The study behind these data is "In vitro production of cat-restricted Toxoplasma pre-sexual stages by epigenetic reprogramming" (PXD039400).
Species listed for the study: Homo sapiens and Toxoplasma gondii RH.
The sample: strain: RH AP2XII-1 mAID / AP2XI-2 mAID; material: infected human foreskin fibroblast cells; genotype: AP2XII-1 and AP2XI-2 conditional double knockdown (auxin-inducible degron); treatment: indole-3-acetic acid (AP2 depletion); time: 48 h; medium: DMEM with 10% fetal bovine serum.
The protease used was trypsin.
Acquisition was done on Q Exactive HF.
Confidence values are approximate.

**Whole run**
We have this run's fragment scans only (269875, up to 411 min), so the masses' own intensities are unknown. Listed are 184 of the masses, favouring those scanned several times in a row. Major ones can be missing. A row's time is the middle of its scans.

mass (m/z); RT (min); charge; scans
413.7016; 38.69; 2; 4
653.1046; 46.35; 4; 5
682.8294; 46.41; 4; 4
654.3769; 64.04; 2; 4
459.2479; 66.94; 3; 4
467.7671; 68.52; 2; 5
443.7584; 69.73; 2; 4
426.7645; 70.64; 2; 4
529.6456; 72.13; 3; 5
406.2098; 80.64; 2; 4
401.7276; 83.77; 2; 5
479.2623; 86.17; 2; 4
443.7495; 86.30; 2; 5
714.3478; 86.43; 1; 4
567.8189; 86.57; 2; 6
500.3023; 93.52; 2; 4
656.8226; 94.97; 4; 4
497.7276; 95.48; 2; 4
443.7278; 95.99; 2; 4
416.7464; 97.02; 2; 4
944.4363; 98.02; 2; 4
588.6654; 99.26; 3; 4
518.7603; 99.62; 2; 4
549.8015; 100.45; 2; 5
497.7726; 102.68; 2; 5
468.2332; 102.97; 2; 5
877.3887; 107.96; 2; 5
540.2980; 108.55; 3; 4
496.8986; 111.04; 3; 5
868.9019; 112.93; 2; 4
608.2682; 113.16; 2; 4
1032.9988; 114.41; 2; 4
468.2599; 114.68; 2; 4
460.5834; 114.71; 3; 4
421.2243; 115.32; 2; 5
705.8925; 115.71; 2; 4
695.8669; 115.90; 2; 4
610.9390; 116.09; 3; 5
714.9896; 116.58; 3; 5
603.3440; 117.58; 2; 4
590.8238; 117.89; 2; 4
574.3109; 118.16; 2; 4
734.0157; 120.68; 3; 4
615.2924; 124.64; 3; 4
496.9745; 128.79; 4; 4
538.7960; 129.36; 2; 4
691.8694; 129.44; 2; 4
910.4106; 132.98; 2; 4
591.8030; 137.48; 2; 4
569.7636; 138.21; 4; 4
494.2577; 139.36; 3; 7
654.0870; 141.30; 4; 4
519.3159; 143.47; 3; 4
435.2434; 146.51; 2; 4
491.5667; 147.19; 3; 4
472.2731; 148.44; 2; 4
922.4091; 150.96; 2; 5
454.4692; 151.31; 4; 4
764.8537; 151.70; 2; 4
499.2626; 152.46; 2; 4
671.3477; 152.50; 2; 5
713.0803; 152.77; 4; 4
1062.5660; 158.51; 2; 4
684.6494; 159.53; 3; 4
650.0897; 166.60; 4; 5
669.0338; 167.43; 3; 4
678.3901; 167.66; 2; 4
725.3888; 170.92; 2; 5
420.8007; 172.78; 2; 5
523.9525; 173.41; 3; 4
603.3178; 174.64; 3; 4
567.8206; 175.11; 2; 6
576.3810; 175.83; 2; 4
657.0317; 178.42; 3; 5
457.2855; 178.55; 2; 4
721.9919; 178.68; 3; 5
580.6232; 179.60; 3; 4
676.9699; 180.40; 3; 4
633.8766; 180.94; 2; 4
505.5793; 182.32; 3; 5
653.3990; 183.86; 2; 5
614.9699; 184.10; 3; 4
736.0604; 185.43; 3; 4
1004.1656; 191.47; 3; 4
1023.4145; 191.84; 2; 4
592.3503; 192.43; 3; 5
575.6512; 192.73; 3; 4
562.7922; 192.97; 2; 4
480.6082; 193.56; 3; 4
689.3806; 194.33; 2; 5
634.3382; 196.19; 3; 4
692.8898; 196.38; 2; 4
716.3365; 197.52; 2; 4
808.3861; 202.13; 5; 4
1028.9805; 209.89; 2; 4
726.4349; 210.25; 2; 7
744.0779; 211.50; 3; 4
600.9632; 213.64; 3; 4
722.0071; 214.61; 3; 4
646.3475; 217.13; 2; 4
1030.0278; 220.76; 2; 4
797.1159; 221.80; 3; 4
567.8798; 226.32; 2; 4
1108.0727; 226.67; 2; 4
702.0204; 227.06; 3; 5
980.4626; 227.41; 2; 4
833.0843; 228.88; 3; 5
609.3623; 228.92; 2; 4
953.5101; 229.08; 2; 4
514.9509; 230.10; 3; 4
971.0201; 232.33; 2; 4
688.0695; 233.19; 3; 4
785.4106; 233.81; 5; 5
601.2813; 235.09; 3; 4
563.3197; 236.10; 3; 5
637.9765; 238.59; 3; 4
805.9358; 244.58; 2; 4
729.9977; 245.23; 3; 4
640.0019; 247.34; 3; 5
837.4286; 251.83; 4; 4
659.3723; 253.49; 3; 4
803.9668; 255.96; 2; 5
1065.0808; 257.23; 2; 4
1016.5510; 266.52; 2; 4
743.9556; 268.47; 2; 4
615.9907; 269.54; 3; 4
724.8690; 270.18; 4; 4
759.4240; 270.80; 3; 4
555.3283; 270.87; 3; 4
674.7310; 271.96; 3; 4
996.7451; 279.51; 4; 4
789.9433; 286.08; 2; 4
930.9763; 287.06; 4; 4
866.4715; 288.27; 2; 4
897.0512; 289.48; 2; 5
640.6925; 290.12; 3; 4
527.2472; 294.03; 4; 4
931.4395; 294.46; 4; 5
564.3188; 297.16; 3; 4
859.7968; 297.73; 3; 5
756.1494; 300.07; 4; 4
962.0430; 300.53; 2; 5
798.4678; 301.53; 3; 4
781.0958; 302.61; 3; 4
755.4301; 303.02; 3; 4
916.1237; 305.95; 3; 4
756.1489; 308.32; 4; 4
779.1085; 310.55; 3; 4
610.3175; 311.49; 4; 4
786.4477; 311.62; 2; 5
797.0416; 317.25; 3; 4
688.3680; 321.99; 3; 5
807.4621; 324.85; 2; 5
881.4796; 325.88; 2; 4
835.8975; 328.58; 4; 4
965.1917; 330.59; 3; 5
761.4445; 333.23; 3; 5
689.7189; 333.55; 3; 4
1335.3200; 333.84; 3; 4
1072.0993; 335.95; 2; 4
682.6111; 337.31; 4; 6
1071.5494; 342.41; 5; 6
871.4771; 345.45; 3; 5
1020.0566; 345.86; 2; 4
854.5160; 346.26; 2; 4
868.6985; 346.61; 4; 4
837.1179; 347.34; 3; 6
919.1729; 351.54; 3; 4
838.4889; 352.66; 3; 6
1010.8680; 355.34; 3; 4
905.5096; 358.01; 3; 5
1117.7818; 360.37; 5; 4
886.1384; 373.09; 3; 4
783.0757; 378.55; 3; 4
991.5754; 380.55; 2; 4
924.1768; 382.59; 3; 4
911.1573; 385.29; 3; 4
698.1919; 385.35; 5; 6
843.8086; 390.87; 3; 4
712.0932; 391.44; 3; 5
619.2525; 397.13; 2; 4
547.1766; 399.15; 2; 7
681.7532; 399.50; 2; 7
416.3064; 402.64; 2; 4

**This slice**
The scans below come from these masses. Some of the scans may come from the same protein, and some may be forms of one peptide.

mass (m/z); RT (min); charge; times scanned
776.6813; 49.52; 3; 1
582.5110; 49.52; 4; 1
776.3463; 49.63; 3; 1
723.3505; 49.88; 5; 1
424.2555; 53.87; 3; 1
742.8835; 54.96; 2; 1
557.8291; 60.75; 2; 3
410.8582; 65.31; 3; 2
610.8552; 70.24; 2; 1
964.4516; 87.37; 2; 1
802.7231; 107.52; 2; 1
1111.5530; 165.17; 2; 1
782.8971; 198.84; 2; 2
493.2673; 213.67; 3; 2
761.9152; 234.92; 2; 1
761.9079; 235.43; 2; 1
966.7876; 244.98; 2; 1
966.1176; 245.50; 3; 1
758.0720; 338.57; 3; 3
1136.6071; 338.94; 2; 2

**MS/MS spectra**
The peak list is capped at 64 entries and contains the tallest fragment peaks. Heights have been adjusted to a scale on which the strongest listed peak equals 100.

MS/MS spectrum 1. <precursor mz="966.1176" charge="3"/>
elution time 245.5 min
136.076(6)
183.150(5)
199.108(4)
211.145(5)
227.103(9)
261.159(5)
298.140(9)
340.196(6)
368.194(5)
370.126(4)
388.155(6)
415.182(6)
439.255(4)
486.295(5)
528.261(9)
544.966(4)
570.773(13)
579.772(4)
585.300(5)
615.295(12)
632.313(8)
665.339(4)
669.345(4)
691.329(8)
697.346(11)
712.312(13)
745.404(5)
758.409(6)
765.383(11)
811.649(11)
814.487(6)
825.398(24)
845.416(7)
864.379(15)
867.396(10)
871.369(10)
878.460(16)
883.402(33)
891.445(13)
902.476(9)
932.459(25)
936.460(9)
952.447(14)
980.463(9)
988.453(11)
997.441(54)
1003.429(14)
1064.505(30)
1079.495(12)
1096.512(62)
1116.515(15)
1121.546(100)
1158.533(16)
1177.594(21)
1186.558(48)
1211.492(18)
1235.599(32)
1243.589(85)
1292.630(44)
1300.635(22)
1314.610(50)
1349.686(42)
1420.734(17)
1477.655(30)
Peptide matches:
* ATPEAPSTEIYSTAYAFVNGEC[+57.0215]DFKK (confidence 0.90)
Fragment assignments: y5 at 697.35, y7 at 883.40, y8 at 997.44, y9 at 1096.51, y10 at 1243.59, y11 at 1314.61, y12 at 1477.66, y14^2 at 825.40, y9-17 at 1079.50, int(PEA) at 298.14, int(PSTE) at 415.18, int(PSTEIY) at 691.33, Y immonium at 136.08

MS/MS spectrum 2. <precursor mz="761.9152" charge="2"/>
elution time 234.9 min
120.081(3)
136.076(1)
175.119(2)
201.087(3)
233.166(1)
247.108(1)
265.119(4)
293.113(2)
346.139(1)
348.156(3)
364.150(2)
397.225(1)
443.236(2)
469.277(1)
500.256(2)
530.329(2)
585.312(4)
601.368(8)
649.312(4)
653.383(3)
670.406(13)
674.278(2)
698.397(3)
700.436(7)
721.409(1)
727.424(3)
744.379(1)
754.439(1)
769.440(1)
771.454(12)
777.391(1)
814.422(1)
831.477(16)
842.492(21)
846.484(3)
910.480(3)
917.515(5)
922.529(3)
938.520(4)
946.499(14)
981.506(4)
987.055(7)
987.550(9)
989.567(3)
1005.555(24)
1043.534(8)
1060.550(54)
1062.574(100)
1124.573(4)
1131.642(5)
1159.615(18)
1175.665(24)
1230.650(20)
Peptide matches:
* EAFLGYATPLWVR (confidence 0.90)
Fragment assignments: y1 at 175.12, y5 at 670.41, y6 at 771.45, y7 at 842.49, y8 at 1005.56, y9 at 1062.57, y10 at 1175.67, b2 at 201.09, b3 at 348.16, y5-17 at 653.38, y8-18 at 987.55, b5-18 at 500.26, int(PLW) at 397.23, F immonium at 120.08, Y immonium at 136.08

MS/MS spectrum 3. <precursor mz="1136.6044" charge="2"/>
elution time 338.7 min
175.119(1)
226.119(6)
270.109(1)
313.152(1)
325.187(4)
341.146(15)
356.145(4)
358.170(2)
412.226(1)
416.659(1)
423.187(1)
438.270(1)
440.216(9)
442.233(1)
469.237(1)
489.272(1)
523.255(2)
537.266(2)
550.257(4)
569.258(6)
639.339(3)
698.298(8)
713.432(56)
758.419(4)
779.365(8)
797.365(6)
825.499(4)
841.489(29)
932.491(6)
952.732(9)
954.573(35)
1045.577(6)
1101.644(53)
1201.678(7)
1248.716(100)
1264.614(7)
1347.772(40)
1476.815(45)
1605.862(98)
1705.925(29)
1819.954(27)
Peptide matches:
* GGLPQDVEEVFFLQPSQILR (confidence 0.99)
Fragment assignments: y1 at 175.12, y6 at 713.43, y7 at 841.49, y8 at 954.57, y9 at 1101.64, y10 at 1248.72, y11 at 1347.77, y12 at 1476.82, y13 at 1605.86, y15 at 1819.95, b4 at 325.19, b6-18 at 550.26, b8-17 at 779.37, int(PQ) at 226.12, int(QPS) at 313.15, int(PQD) at 341.15, int(PQDV) at 440.22, int(EVFF) at 523.26, int(PQDVE) at 569.26, int(PQDVEE) at 698.30

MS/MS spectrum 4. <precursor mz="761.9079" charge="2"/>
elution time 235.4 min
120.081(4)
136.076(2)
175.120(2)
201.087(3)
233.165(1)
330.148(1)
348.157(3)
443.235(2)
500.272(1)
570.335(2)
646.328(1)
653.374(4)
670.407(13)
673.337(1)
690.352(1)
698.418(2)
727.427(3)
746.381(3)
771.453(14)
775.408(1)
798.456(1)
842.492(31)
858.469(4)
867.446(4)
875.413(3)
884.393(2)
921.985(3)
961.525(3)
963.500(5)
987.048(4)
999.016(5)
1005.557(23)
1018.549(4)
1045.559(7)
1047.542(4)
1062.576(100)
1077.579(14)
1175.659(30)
Same precursor as scan 2. Shared peaks include scan 2's b3, y1, y5, y6, y7, y8, y9 and y10.
Peptide matches:
* EAFLGYATPLWVR (confidence 0.99)
Fragment assignments: y1 at 175.12, y5 at 670.41, y6 at 771.45, y7 at 842.49, y8 at 1005.56, y9 at 1062.58, y10 at 1175.66, b2 at 201.09, b3 at 348.16, y5-17 at 653.37, y9-17 at 1045.56, b3-18 at 330.15, b4-18 at 443.24, F immonium at 120.08, Y immonium at 136.08

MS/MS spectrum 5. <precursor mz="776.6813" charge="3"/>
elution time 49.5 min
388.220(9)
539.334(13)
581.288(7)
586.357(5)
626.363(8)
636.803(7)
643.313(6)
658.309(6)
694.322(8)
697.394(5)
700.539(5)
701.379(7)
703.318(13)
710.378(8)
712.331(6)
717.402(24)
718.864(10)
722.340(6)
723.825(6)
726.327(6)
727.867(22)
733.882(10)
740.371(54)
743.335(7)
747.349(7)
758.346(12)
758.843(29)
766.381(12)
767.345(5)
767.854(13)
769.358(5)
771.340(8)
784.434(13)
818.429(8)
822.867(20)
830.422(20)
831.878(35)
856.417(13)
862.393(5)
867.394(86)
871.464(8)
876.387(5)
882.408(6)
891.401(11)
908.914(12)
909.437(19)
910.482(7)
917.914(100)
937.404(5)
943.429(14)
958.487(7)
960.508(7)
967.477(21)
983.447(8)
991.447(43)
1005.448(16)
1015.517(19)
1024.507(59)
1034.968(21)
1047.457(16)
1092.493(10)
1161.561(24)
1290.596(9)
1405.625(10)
Peptide matches:
* GSGGSFTAEQDEHGHEDVVSGPK with an M+1 precursor (confidence 0.99)
Fragment assignments: y4 at 388.22, y6 at 586.36, y7 at 701.38, y8 at 830.42, y9 at 967.48, y10 at 1024.51, y11 at 1161.56, y11^2 at 581.29, y12 at 1290.60, y13 at 1405.63, y13^2 at 703.32, y14^2 at 767.35, y15^2 at 831.88, y16^2 at 867.39, y17^2 at 917.91, y18^2 at 991.45, y19^2 at 1034.97, y12-18^2 at 636.80, y13-18^2 at 694.32, y14-18^2 at 758.35, y14-17^2 at 758.84, y15-18^2 at 822.87, y17-18^2 at 908.91, y14^2 isotope at 767.85

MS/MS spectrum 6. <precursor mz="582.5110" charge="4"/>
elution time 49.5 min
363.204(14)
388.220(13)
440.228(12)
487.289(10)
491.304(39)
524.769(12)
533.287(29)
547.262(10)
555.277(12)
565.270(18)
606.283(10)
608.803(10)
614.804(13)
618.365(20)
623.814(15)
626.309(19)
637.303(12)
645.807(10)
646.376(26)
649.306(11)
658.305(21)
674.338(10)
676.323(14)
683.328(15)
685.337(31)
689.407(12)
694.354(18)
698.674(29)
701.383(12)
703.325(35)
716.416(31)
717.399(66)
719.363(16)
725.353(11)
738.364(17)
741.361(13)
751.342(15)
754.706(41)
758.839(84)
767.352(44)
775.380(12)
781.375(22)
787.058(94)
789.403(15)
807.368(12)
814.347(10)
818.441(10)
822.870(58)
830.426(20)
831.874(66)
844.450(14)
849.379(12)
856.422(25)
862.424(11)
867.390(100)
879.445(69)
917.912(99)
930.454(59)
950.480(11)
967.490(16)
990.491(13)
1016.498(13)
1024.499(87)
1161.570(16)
Peptide matches:
* GSGGSFTAEQDEHGHEDVVSGPK (confidence 0.99)
Fragment assignments: y4 at 388.22, y5 at 487.29, y7 at 701.38, y8 at 830.43, y9 at 967.49, y10 at 1024.50, y11 at 1161.57, y12^2 at 645.81, y13^2 at 703.33, y14^2 at 767.35, y15^2 at 831.87, y16^2 at 867.39, y17^2 at 917.91, y12-17^2 at 637.30, y14-17^2 at 758.84, y15-18^2 at 822.87

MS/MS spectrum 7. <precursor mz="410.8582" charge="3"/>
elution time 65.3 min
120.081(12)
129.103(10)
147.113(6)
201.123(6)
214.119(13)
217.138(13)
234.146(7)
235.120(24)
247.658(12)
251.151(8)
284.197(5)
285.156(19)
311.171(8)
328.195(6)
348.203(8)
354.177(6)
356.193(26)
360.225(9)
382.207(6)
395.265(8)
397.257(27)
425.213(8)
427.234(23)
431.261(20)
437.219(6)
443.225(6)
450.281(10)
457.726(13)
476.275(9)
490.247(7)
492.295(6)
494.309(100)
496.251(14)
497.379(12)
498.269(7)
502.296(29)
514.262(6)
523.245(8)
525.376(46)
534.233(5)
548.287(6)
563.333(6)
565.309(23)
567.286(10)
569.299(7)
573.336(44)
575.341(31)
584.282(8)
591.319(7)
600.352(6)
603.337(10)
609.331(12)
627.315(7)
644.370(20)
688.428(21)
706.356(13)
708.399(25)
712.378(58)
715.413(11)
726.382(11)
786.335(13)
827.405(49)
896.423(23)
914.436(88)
Peptide matches:
* ANMSDFDRFK (confidence 0.99)
Fragment assignments: y1 at 147.11, y3 at 450.28, y4 at 565.31, y5 at 712.38, y6 at 827.41, y7 at 914.44, y7^2 at 457.73, y8^2 at 523.25, y1-18 at 129.10, y4-17 at 548.29, y7-18 at 896.42, int(DFDR) at 534.23, F immonium at 120.08

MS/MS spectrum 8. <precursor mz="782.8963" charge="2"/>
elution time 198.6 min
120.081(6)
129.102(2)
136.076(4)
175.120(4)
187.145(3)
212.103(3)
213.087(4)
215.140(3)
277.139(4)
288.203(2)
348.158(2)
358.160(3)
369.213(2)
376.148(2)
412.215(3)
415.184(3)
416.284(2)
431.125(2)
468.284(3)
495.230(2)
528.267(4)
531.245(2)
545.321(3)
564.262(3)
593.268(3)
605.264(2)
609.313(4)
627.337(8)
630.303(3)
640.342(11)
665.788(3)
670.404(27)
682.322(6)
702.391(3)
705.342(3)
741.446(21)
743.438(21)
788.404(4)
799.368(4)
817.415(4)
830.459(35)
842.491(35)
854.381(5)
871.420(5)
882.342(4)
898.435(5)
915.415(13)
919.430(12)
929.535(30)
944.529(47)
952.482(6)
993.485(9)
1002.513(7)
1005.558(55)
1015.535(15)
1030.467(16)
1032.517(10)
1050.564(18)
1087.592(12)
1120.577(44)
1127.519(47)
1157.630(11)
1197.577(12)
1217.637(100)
Peptide matches:
* EAFPDYTAPLWVR (confidence 0.99)
Fragment assignments: y1 at 175.12, y5 at 670.40, y6 at 741.45, y7 at 842.49, y8 at 1005.56, y9 at 1120.58, y10 at 1217.64, y10^2 at 609.31, b3 at 348.16, F immonium at 120.08, Y immonium at 136.08

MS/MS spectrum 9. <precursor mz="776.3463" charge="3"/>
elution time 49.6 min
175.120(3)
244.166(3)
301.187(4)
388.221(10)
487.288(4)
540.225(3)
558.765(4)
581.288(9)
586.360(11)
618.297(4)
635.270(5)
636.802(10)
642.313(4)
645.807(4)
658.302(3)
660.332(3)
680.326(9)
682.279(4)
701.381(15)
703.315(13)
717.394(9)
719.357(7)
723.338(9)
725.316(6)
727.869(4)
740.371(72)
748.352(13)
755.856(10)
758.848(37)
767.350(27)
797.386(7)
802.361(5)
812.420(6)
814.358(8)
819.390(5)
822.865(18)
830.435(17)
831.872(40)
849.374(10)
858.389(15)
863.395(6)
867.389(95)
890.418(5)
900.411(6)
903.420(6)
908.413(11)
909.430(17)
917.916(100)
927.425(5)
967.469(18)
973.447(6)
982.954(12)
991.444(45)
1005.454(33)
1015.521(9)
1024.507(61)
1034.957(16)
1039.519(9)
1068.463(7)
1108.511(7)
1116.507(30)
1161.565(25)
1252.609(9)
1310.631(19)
The same neutral mass as scan 6, at another charge and at about the same time. Shared peaks include that scan's y10, y11, y12^2, y13^2, y14^2, y15^2, y16^2 and y17^2.
Peptide matches:
* GSGGSFTAEQDEHGHEDVVSGPK (confidence 0.99)
Fragment assignments: y2 at 244.17, y3 at 301.19, y4 at 388.22, y5 at 487.29, y6 at 586.36, y7 at 701.38, y8 at 830.44, y10 at 1024.51, y11 at 1161.57, y11^2 at 581.29, y12^2 at 645.81, y13^2 at 703.32, y14^2 at 767.35, y15^2 at 831.87, y16^2 at 867.39, y17^2 at 917.92, y18^2 at 991.44, y19^2 at 1034.96, y8-18 at 812.42, y12-18^2 at 636.80, y15-18^2 at 822.87, y16-18^2 at 858.39

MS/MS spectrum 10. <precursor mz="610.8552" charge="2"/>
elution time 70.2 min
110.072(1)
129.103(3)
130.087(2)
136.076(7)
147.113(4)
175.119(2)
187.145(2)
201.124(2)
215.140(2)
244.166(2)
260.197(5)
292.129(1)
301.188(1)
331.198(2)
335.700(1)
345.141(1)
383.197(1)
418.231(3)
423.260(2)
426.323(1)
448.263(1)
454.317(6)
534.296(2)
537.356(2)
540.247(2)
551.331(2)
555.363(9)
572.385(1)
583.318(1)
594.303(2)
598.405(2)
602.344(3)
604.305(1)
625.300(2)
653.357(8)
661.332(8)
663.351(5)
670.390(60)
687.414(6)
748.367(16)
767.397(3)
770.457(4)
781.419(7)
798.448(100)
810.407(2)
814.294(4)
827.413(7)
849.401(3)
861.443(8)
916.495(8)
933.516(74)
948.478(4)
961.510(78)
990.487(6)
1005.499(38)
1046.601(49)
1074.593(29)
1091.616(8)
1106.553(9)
Peptide matches:
* RIALTDQYLK (confidence 0.99)
Fragment assignments: y1 at 147.11, y2 at 260.20, y3 at 423.26, y6 at 767.40, b4 at 454.32, b5 at 555.36, b6 at 670.39, b6^2 at 335.70, b7 at 798.45, b8 at 961.51, b9 at 1074.59, y1-18 at 129.10, y1-17 at 130.09, y4-17 at 534.30, y8-18 at 933.52, y9-18 at 1046.60, b5-18 at 537.36, b6-17 at 653.36, b7-17 at 781.42, a4 at 426.32, a7 at 770.46, p-17^2 at 602.34, int(QY) at 292.13, int(TDQ) at 345.14, Y immonium at 136.08
Likely interfering peptide: LTGSLSGWSSPK, 2+, precursor 610.32. Ions: b2 at 215.14, y2 at 244.17, y3 at 331.20, y4 at 418.23, y6 at 661.33, y7 at 748.37, y8 at 861.44, y9 at 948.48, y10 at 1005.50, y11 at 1106.55

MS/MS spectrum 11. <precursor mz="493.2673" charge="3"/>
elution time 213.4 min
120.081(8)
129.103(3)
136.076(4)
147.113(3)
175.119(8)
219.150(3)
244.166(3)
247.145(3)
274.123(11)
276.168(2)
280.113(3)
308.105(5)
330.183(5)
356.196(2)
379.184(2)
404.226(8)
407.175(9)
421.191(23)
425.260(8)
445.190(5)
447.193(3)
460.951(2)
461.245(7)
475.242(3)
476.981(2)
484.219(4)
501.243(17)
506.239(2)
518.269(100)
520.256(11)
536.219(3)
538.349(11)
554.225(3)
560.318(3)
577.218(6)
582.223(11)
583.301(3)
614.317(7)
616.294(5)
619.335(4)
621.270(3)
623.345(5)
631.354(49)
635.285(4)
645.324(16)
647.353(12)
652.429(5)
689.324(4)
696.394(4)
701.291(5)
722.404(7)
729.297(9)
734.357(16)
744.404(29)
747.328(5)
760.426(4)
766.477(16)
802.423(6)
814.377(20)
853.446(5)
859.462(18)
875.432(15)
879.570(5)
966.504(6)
Peptide matches:
* LC[+57.0215]FVVDIINQTR (confidence 0.99)
Fragment assignments: y1 at 175.12, y2 at 276.17, y3 at 404.23, y4 at 518.27, y5 at 631.35, y7 at 859.46, b2 at 274.12, b3 at 421.19, b4 at 520.26, b5 at 619.34, b6 at 734.36, y4-17 at 501.24, int(FV-28) at 219.15, int(FV) at 247.15, int(C[+57.0215]F-28) at 280.11, int(C[+57.0215]F) at 308.11, int(INQ) at 356.20, int(C[+57.0215]FV) at 407.18, F immonium at 120.08

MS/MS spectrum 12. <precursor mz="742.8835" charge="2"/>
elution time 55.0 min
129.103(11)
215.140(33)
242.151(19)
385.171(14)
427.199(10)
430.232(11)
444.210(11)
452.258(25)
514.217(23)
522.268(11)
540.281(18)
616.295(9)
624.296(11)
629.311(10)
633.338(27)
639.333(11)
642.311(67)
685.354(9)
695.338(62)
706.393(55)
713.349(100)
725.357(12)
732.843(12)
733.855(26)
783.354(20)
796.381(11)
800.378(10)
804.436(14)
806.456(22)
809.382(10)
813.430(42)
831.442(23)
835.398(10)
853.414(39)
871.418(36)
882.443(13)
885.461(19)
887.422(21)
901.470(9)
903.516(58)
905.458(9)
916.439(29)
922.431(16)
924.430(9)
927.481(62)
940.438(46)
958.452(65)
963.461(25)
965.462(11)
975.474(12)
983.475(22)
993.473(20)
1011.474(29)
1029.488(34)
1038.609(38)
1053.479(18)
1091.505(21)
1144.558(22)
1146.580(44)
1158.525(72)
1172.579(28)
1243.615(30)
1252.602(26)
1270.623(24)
Peptide matches:
* GALASGTPTADEKAPV (confidence 0.75)
Fragment assignments: y2 at 215.14, y9 at 927.48, y12 at 1172.58, y13 at 1243.62, b3 at 242.15, b14 at 1270.62, b7-18 at 540.28, b12-18 at 1053.48

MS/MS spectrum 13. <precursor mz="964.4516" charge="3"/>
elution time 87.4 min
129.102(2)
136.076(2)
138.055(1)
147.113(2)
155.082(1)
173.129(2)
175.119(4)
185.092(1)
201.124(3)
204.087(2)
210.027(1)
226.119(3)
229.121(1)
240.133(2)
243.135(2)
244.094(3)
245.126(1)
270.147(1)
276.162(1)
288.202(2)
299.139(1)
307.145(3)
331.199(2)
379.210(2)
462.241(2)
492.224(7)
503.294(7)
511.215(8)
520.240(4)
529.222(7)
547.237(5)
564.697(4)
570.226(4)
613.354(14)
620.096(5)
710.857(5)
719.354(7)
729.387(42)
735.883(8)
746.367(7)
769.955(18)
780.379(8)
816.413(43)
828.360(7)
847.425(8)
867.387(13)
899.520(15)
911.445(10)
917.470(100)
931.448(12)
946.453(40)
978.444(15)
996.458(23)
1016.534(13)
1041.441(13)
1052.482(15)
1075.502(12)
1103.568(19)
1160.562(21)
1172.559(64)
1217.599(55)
Peptide matches:
* ADGTTTPPTIQNEESMGGSVTSPENTIR with an M+1 precursor (confidence 0.90)
Fragment assignments: y1 at 175.12, y2 at 288.20, y4 at 503.29, y6 at 729.39, y7 at 816.41, y8 at 917.47, y9 at 1016.53, y10 at 1103.57, y12 at 1217.60, y20^2 at 1075.50, y22^2 at 1172.56, b3 at 244.09, b6 at 547.24, b6-18 at 529.22, int(VT-28) at 173.13, int(SP) at 185.09, int(VT) at 201.12

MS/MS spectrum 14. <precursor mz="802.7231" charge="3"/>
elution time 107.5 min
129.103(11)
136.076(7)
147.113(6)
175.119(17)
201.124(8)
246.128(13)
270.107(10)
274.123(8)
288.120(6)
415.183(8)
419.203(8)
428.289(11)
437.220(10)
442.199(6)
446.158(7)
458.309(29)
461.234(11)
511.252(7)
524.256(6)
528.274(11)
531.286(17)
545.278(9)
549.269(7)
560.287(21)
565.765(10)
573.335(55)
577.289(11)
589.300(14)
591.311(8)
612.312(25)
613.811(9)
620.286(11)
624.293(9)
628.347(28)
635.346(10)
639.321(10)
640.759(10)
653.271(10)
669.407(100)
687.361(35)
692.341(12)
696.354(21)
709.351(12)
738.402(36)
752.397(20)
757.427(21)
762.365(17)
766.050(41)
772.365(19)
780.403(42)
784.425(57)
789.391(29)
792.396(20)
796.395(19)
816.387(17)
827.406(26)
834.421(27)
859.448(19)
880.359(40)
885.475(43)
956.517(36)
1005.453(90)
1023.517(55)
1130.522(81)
Peptide matches:
* DTAATEALGKVENVESAEQQEGK with an M+2 precursor (confidence 0.85)
Fragment assignments: y1 at 147.11, y4 at 461.23, y5 at 589.30, y9 at 1005.45, y15^2 at 816.39, y19^2 at 1023.52, b3 at 288.12, y1-18 at 129.10, b3-18 at 270.11, b5-18 at 442.20

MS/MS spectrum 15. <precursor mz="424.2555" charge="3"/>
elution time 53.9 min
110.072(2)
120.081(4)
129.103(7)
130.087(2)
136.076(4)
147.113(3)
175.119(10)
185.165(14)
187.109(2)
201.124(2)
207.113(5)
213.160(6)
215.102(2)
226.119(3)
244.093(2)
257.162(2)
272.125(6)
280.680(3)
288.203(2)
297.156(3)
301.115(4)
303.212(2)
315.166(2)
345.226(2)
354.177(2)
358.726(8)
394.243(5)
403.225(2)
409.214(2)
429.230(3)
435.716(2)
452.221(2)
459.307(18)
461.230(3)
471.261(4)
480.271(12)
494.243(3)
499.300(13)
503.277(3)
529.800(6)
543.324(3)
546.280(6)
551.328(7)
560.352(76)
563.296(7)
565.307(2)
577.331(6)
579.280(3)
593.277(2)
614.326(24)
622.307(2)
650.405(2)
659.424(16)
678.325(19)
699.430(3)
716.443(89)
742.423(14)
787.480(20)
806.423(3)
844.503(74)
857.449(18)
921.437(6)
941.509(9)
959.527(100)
Peptide matches:
* VLVDGAGVTGVKR (confidence 0.99)
Fragment assignments: y1 at 175.12, y2 at 303.21, y4 at 459.31, y5 at 560.35, y5^2 at 280.68, y6 at 659.42, y7 at 716.44, y7^2 at 358.73, y8 at 787.48, y8^2 at 394.24, y9 at 844.50, y10 at 959.53, y10^2 at 480.27, y11^2 at 529.80, b2 at 213.16, y5-17 at 543.32, y10-18 at 941.51, y10-18^2 at 471.26, a2 at 185.17, int(VD-28) at 187.11, int(VT) at 201.12, int(VD) at 215.10, int(DGA) at 244.09, int(VDG) at 272.13, int(DGAG) at 301.12, int(GVTG) at 315.17

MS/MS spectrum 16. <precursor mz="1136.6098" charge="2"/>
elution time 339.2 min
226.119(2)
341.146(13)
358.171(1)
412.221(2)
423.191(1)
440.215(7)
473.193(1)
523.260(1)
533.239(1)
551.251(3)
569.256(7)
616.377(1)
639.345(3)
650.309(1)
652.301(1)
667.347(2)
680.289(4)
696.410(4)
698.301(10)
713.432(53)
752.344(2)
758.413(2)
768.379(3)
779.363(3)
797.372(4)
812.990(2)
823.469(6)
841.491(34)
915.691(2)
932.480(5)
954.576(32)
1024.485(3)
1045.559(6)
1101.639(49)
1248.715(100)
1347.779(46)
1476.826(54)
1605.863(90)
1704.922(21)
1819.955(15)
The same precursor as scan 3. Shared peaks include scan 3's y7, y8, y9, y10, y11, y12, y13 and y15.
Peptide matches:
* GGLPQDVEEVFFLQPSQILR (confidence 0.99)
Fragment assignments: y5 at 616.38, y6 at 713.43, y7 at 841.49, y8 at 954.58, y9 at 1101.64, y10 at 1248.72, y11 at 1347.78, y12 at 1476.83, y13 at 1605.86, y14 at 1704.92, y15 at 1819.96, b7 at 667.35, b10 at 1024.49, y6-17 at 696.41, y7-18 at 823.47, b6-17 at 551.25, b7-17 at 650.31, b8-17 at 779.36, a7 at 639.35, int(PQ) at 226.12, int(PQD) at 341.15, int(PQDV) at 440.22, int(PQDVE) at 569.26, int(PQDVEE) at 698.30

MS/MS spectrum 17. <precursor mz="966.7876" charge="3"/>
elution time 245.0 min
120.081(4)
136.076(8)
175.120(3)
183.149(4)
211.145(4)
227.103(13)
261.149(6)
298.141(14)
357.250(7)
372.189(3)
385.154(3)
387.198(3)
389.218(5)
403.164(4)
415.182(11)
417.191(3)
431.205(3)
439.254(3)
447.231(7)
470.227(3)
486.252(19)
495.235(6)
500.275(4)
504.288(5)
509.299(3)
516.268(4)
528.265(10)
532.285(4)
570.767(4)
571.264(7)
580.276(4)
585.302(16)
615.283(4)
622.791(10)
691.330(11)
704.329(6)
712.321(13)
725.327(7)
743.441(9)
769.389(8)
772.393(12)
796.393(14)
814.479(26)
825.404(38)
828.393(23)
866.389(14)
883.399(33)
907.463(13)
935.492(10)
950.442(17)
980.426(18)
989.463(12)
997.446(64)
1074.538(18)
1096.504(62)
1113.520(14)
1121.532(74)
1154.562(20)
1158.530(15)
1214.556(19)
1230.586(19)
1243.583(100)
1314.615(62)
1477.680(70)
Peptide matches:
* ATPEAPSTEIYSTAYAFVNGEC[+57.0215]DFKK with an M+2 precursor (confidence 0.90)
Fragment assignments: y7 at 883.40, y8 at 997.45, y9 at 1096.50, y10 at 1243.58, y11 at 1314.62, y12 at 1477.68, y16^2 at 950.44, b5 at 470.23, y8-17 at 980.43, y19-17^2 at 1113.52, b9-18 at 866.39, int(PE) at 227.10, int(PEA) at 298.14, int(PSTE) at 415.18, int(PSTEI) at 528.27, int(PSTEIY) at 691.33, F immonium at 120.08, Y immonium at 136.08

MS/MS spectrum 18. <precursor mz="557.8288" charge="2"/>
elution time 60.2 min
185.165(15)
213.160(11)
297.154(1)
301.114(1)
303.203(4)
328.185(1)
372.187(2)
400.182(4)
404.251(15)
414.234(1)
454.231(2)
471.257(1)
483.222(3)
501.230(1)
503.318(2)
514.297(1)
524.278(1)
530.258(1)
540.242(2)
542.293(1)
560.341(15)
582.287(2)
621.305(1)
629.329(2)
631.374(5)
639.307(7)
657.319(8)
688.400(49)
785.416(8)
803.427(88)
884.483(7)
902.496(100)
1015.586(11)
Against scan 15, the neutral mass is about 156.10 Da lighter. The peaks in common include that scan's b2. Shifted by that mass: scan 15's y4 to 303.20 (y3 here), y5 to 404.25 (y4 here), y6 to 503.32 (y5 here), y7 to 560.34 (y6 here), y8 to 631.37 (y7 here).
Peptide matches:
* VLVDGAGVTGVK (confidence 0.99)
Fragment assignments: y3 at 303.20, y4 at 404.25, y5 at 503.32, y6 at 560.34, y7 at 631.37, y8 at 688.40, y9 at 803.43, y10 at 902.50, y11 at 1015.59, b2 at 213.16, y9-18 at 785.42, y10-18 at 884.48, a2 at 185.17, int(DGAG) at 301.11, int(LVD) at 328.19

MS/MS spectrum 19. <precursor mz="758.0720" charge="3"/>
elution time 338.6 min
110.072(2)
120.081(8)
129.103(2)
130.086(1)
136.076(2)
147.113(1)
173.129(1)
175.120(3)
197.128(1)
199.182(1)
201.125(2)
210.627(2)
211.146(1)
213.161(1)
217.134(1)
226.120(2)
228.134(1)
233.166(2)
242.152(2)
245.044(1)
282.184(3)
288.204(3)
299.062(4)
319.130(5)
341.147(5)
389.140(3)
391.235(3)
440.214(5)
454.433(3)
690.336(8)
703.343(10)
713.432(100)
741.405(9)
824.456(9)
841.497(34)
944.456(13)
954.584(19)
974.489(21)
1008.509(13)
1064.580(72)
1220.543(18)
The same neutral mass as scan 3, at another charge and at about the same time. The peaks in common include scan 3's y1, y6, y7 and y8.
Peptide matches:
* GGLPQDVEEVFFLQPSQILR (confidence 0.90)
Fragment assignments: y1 at 175.12, y2 at 288.20, y6 at 713.43, y7 at 841.50, y8 at 954.58, b3 at 228.13, y7-17 at 824.46, int(LP) at 211.15, int(PQ) at 226.12, int(LQ) at 242.15, int(PQD) at 341.15, int(PQDV) at 440.21, F immonium at 120.08

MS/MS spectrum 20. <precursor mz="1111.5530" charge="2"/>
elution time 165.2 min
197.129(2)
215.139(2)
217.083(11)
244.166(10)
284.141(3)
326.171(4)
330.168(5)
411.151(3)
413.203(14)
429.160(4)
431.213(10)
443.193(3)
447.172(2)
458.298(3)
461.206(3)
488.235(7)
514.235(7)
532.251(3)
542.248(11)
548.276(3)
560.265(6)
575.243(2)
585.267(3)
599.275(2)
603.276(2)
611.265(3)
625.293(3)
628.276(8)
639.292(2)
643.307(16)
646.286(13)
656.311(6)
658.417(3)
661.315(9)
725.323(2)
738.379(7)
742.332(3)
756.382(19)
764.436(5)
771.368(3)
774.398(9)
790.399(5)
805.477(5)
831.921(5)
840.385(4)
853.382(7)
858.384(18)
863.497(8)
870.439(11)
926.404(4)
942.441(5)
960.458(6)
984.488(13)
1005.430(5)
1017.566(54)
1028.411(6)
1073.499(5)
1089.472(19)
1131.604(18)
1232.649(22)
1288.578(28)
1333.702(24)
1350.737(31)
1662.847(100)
Peptide matches:
* SEITEPTMTTNPDFTVTIPK (confidence 0.99)
Fragment assignments: y2 at 244.17, y4 at 458.30, y6 at 658.42, y7 at 805.48, y9 at 1017.57, y10 at 1131.60, y11 at 1232.65, y12 at 1333.70, y15 at 1662.85, y15^2 at 831.92, b2 at 217.08, b3 at 330.17, b4 at 431.21, b5 at 560.27, y14-18^2 at 774.40, b4-18 at 413.20, b5-18 at 542.25, b6-18 at 639.29, b10-18 at 1073.50, int(IT-18) at 197.13, int(IT) at 215.14, int(PDFT) at 461.21, int(PTMTTN) at 646.29

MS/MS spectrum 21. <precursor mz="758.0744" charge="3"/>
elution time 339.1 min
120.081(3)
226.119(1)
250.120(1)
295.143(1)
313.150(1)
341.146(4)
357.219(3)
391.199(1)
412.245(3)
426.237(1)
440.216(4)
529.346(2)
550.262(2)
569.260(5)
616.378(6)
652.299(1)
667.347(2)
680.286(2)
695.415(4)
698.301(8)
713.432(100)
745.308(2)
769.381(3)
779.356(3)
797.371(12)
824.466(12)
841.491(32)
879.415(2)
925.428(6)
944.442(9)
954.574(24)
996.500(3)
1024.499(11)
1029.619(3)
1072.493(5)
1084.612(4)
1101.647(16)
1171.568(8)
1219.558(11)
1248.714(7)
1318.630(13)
The same neutral mass as scan 16, in a different charge state and at about the same time. The peaks in common include that scan's b7, b10, y5, y6, y7, y8, y9 and y10.
Peptide matches:
* GGLPQDVEEVFFLQPSQILR (confidence 0.90)
Fragment assignments: y4 at 529.35, y5 at 616.38, y6 at 713.43, y6^2 at 357.22, y7 at 841.49, y8 at 954.57, y9 at 1101.65, y10 at 1248.71, b7 at 667.35, b9 at 925.43, b10 at 1024.50, b11 at 1171.57, b12 at 1318.63, y6-18 at 695.42, y7-17 at 824.47, y7-18^2 at 412.25, y9-17 at 1084.61, b6-18 at 550.26, b8-17 at 779.36, a10 at 996.50, int(PQ) at 226.12, int(FF) at 295.14, int(QPS) at 313.15, int(PQD) at 341.15, int(LQPS) at 426.24, int(PQDV) at 440.22, int(PQDVE) at 569.26, int(PQDVEE) at 698.30, F immonium at 120.08

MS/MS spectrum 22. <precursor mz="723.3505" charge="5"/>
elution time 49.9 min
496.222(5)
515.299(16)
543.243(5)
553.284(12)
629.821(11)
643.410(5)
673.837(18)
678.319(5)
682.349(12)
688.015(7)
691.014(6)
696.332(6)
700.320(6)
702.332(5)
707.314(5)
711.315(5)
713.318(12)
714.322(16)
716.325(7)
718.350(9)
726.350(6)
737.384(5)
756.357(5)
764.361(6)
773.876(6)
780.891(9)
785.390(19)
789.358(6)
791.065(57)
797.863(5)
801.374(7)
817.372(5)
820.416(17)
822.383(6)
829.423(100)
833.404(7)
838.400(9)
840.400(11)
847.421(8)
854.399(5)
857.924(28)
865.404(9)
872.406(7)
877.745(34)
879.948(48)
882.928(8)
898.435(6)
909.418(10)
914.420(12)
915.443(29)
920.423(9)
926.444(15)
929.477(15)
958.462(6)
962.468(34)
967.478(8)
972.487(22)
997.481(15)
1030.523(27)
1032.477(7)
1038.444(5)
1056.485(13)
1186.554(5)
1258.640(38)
Peptide matches:
* GEPTVSEPTNTEPSQNSVTPSSKPGHLQGGVHDNK (confidence 0.90)
Fragment assignments: y7 at 726.35, y8 at 854.40, y9 at 967.48, y12 at 1258.64, y12^2 at 629.82, y14^2 at 737.38, y15^2 at 780.89, y16^2 at 829.42, y16^3 at 553.28, y17^2 at 879.95, y18^2 at 929.48, y23^3 at 791.07, b7 at 700.32, y4-17 at 496.22, y16-18^2 at 820.42, int(PTNTE) at 543.24

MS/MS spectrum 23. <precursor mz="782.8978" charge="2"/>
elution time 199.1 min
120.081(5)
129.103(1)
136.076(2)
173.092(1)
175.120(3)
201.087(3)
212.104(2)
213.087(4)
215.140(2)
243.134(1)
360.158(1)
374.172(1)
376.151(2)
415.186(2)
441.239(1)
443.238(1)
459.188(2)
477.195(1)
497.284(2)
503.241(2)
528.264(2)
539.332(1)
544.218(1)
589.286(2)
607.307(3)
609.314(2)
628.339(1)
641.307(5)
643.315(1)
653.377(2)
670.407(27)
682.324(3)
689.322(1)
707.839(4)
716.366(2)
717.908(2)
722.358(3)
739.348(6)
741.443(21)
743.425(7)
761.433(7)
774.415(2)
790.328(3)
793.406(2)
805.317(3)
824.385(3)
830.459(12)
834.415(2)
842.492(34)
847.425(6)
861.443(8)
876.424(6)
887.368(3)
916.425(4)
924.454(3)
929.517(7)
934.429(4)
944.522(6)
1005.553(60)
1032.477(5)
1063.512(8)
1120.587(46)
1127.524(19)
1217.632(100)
Same precursor as scan 8. Shared peaks include scan 8's y1, y5, y6, y7, y8, y9, y10 and y10^2.
Peptide matches:
* EAFPDYTAPLWVR (confidence 0.99)
Fragment assignments: y1 at 175.12, y5 at 670.41, y6 at 741.44, y7 at 842.49, y8 at 1005.55, y9 at 1120.59, y10 at 1217.63, y10^2 at 609.31, b2 at 201.09, y3-17 at 443.24, y5-17 at 653.38, a2 at 173.09, int(PD) at 213.09, int(FPD) at 360.16, int(PDY) at 376.15, F immonium at 120.08, Y immonium at 136.08

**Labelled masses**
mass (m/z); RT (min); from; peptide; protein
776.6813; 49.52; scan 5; GSGGSFTAEQDEHGHEDVVSGPK with an M+1 precursor; Family A protein (A0A7J6JXZ2)
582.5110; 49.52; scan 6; GSGGSFTAEQDEHGHEDVVSGPK; Family A protein (A0A7J6JXZ2)
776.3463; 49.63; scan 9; GSGGSFTAEQDEHGHEDVVSGPK; Family A protein (A0A7J6JXZ2)
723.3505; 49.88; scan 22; GEPTVSEPTNTEPSQNSVTPSSKPGHLQGGVHDNK; Family A protein (A0A7J6JXZ2)
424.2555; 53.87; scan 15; VLVDGAGVTGVKR; 60S ribosomal protein L14, putative (A0A0F7V4A2)
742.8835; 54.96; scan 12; GALASGTPTADEKAPV (uncertain); Family A protein (A0A7J6JXZ2), if the peptide is right
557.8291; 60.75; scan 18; VLVDGAGVTGVK; 60S ribosomal protein L14, putative (A0A0F7V4A2)
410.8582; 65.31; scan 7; ANMSDFDRFK; 60S ribosomal protein L14, putative (A0A0F7V4A2)
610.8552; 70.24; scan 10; RIALTDQYLK; 60S ribosomal protein L14, putative (A0A0F7V4A2)
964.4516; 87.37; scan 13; ADGTTTPPTIQNEESMGGSVTSPENTIR with an M+1 precursor; Family A protein (A0A7J6JXZ2)
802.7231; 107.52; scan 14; DTAATEALGKVENVESAEQQEGK with an M+2 precursor; Family A protein (A0A7J6JXZ2)
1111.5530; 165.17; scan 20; SEITEPTMTTNPDFTVTIPK; Family A protein (A0A7J6JXZ2)
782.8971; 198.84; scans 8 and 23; EAFPDYTAPLWVR; a variant or close relative of Family A protein (A0A7J6JXZ2)
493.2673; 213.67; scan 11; LC[+57.0215]FVVDIINQTR; 60S ribosomal protein L14, putative (A0A0F7V4A2)
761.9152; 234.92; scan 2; EAFLGYATPLWVR; Family A protein (A0A7J6JXZ2)
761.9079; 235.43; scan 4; EAFLGYATPLWVR; Family A protein (A0A7J6JXZ2)
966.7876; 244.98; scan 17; ATPEAPSTEIYSTAYAFVNGEC[+57.0215]DFKK with an M+2 precursor; Family A protein (A0A7J6JXZ2)
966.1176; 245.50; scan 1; ATPEAPSTEIYSTAYAFVNGEC[+57.0215]DFKK; Family A protein (A0A7J6JXZ2)
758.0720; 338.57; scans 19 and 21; GGLPQDVEEVFFLQPSQILR; Family A protein (A0A7J6JXZ2)
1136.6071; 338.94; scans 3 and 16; GGLPQDVEEVFFLQPSQILR; Family A protein (A0A7J6JXZ2)

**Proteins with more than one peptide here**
- Scans 1, 2, 3, 4, 5, 6, 8, 9, 13, 14, 16, 17, 19, 20, 21, 22 and 23: 9 peptides of Family A protein (TGRH88_065700, A0A7J6JXZ2, Toxoplasma gondii) or of its close relatives. Scan 12 may belong here too.
- Scans 7, 10, 11, 15 and 18: 5 peptides of 60S ribosomal protein L14, putative (BN1205_085820, A0A0F7V4A2, Toxoplasma gondii). These scans cover residues 25-49, 56-65 and 104-113 of its 134 residues.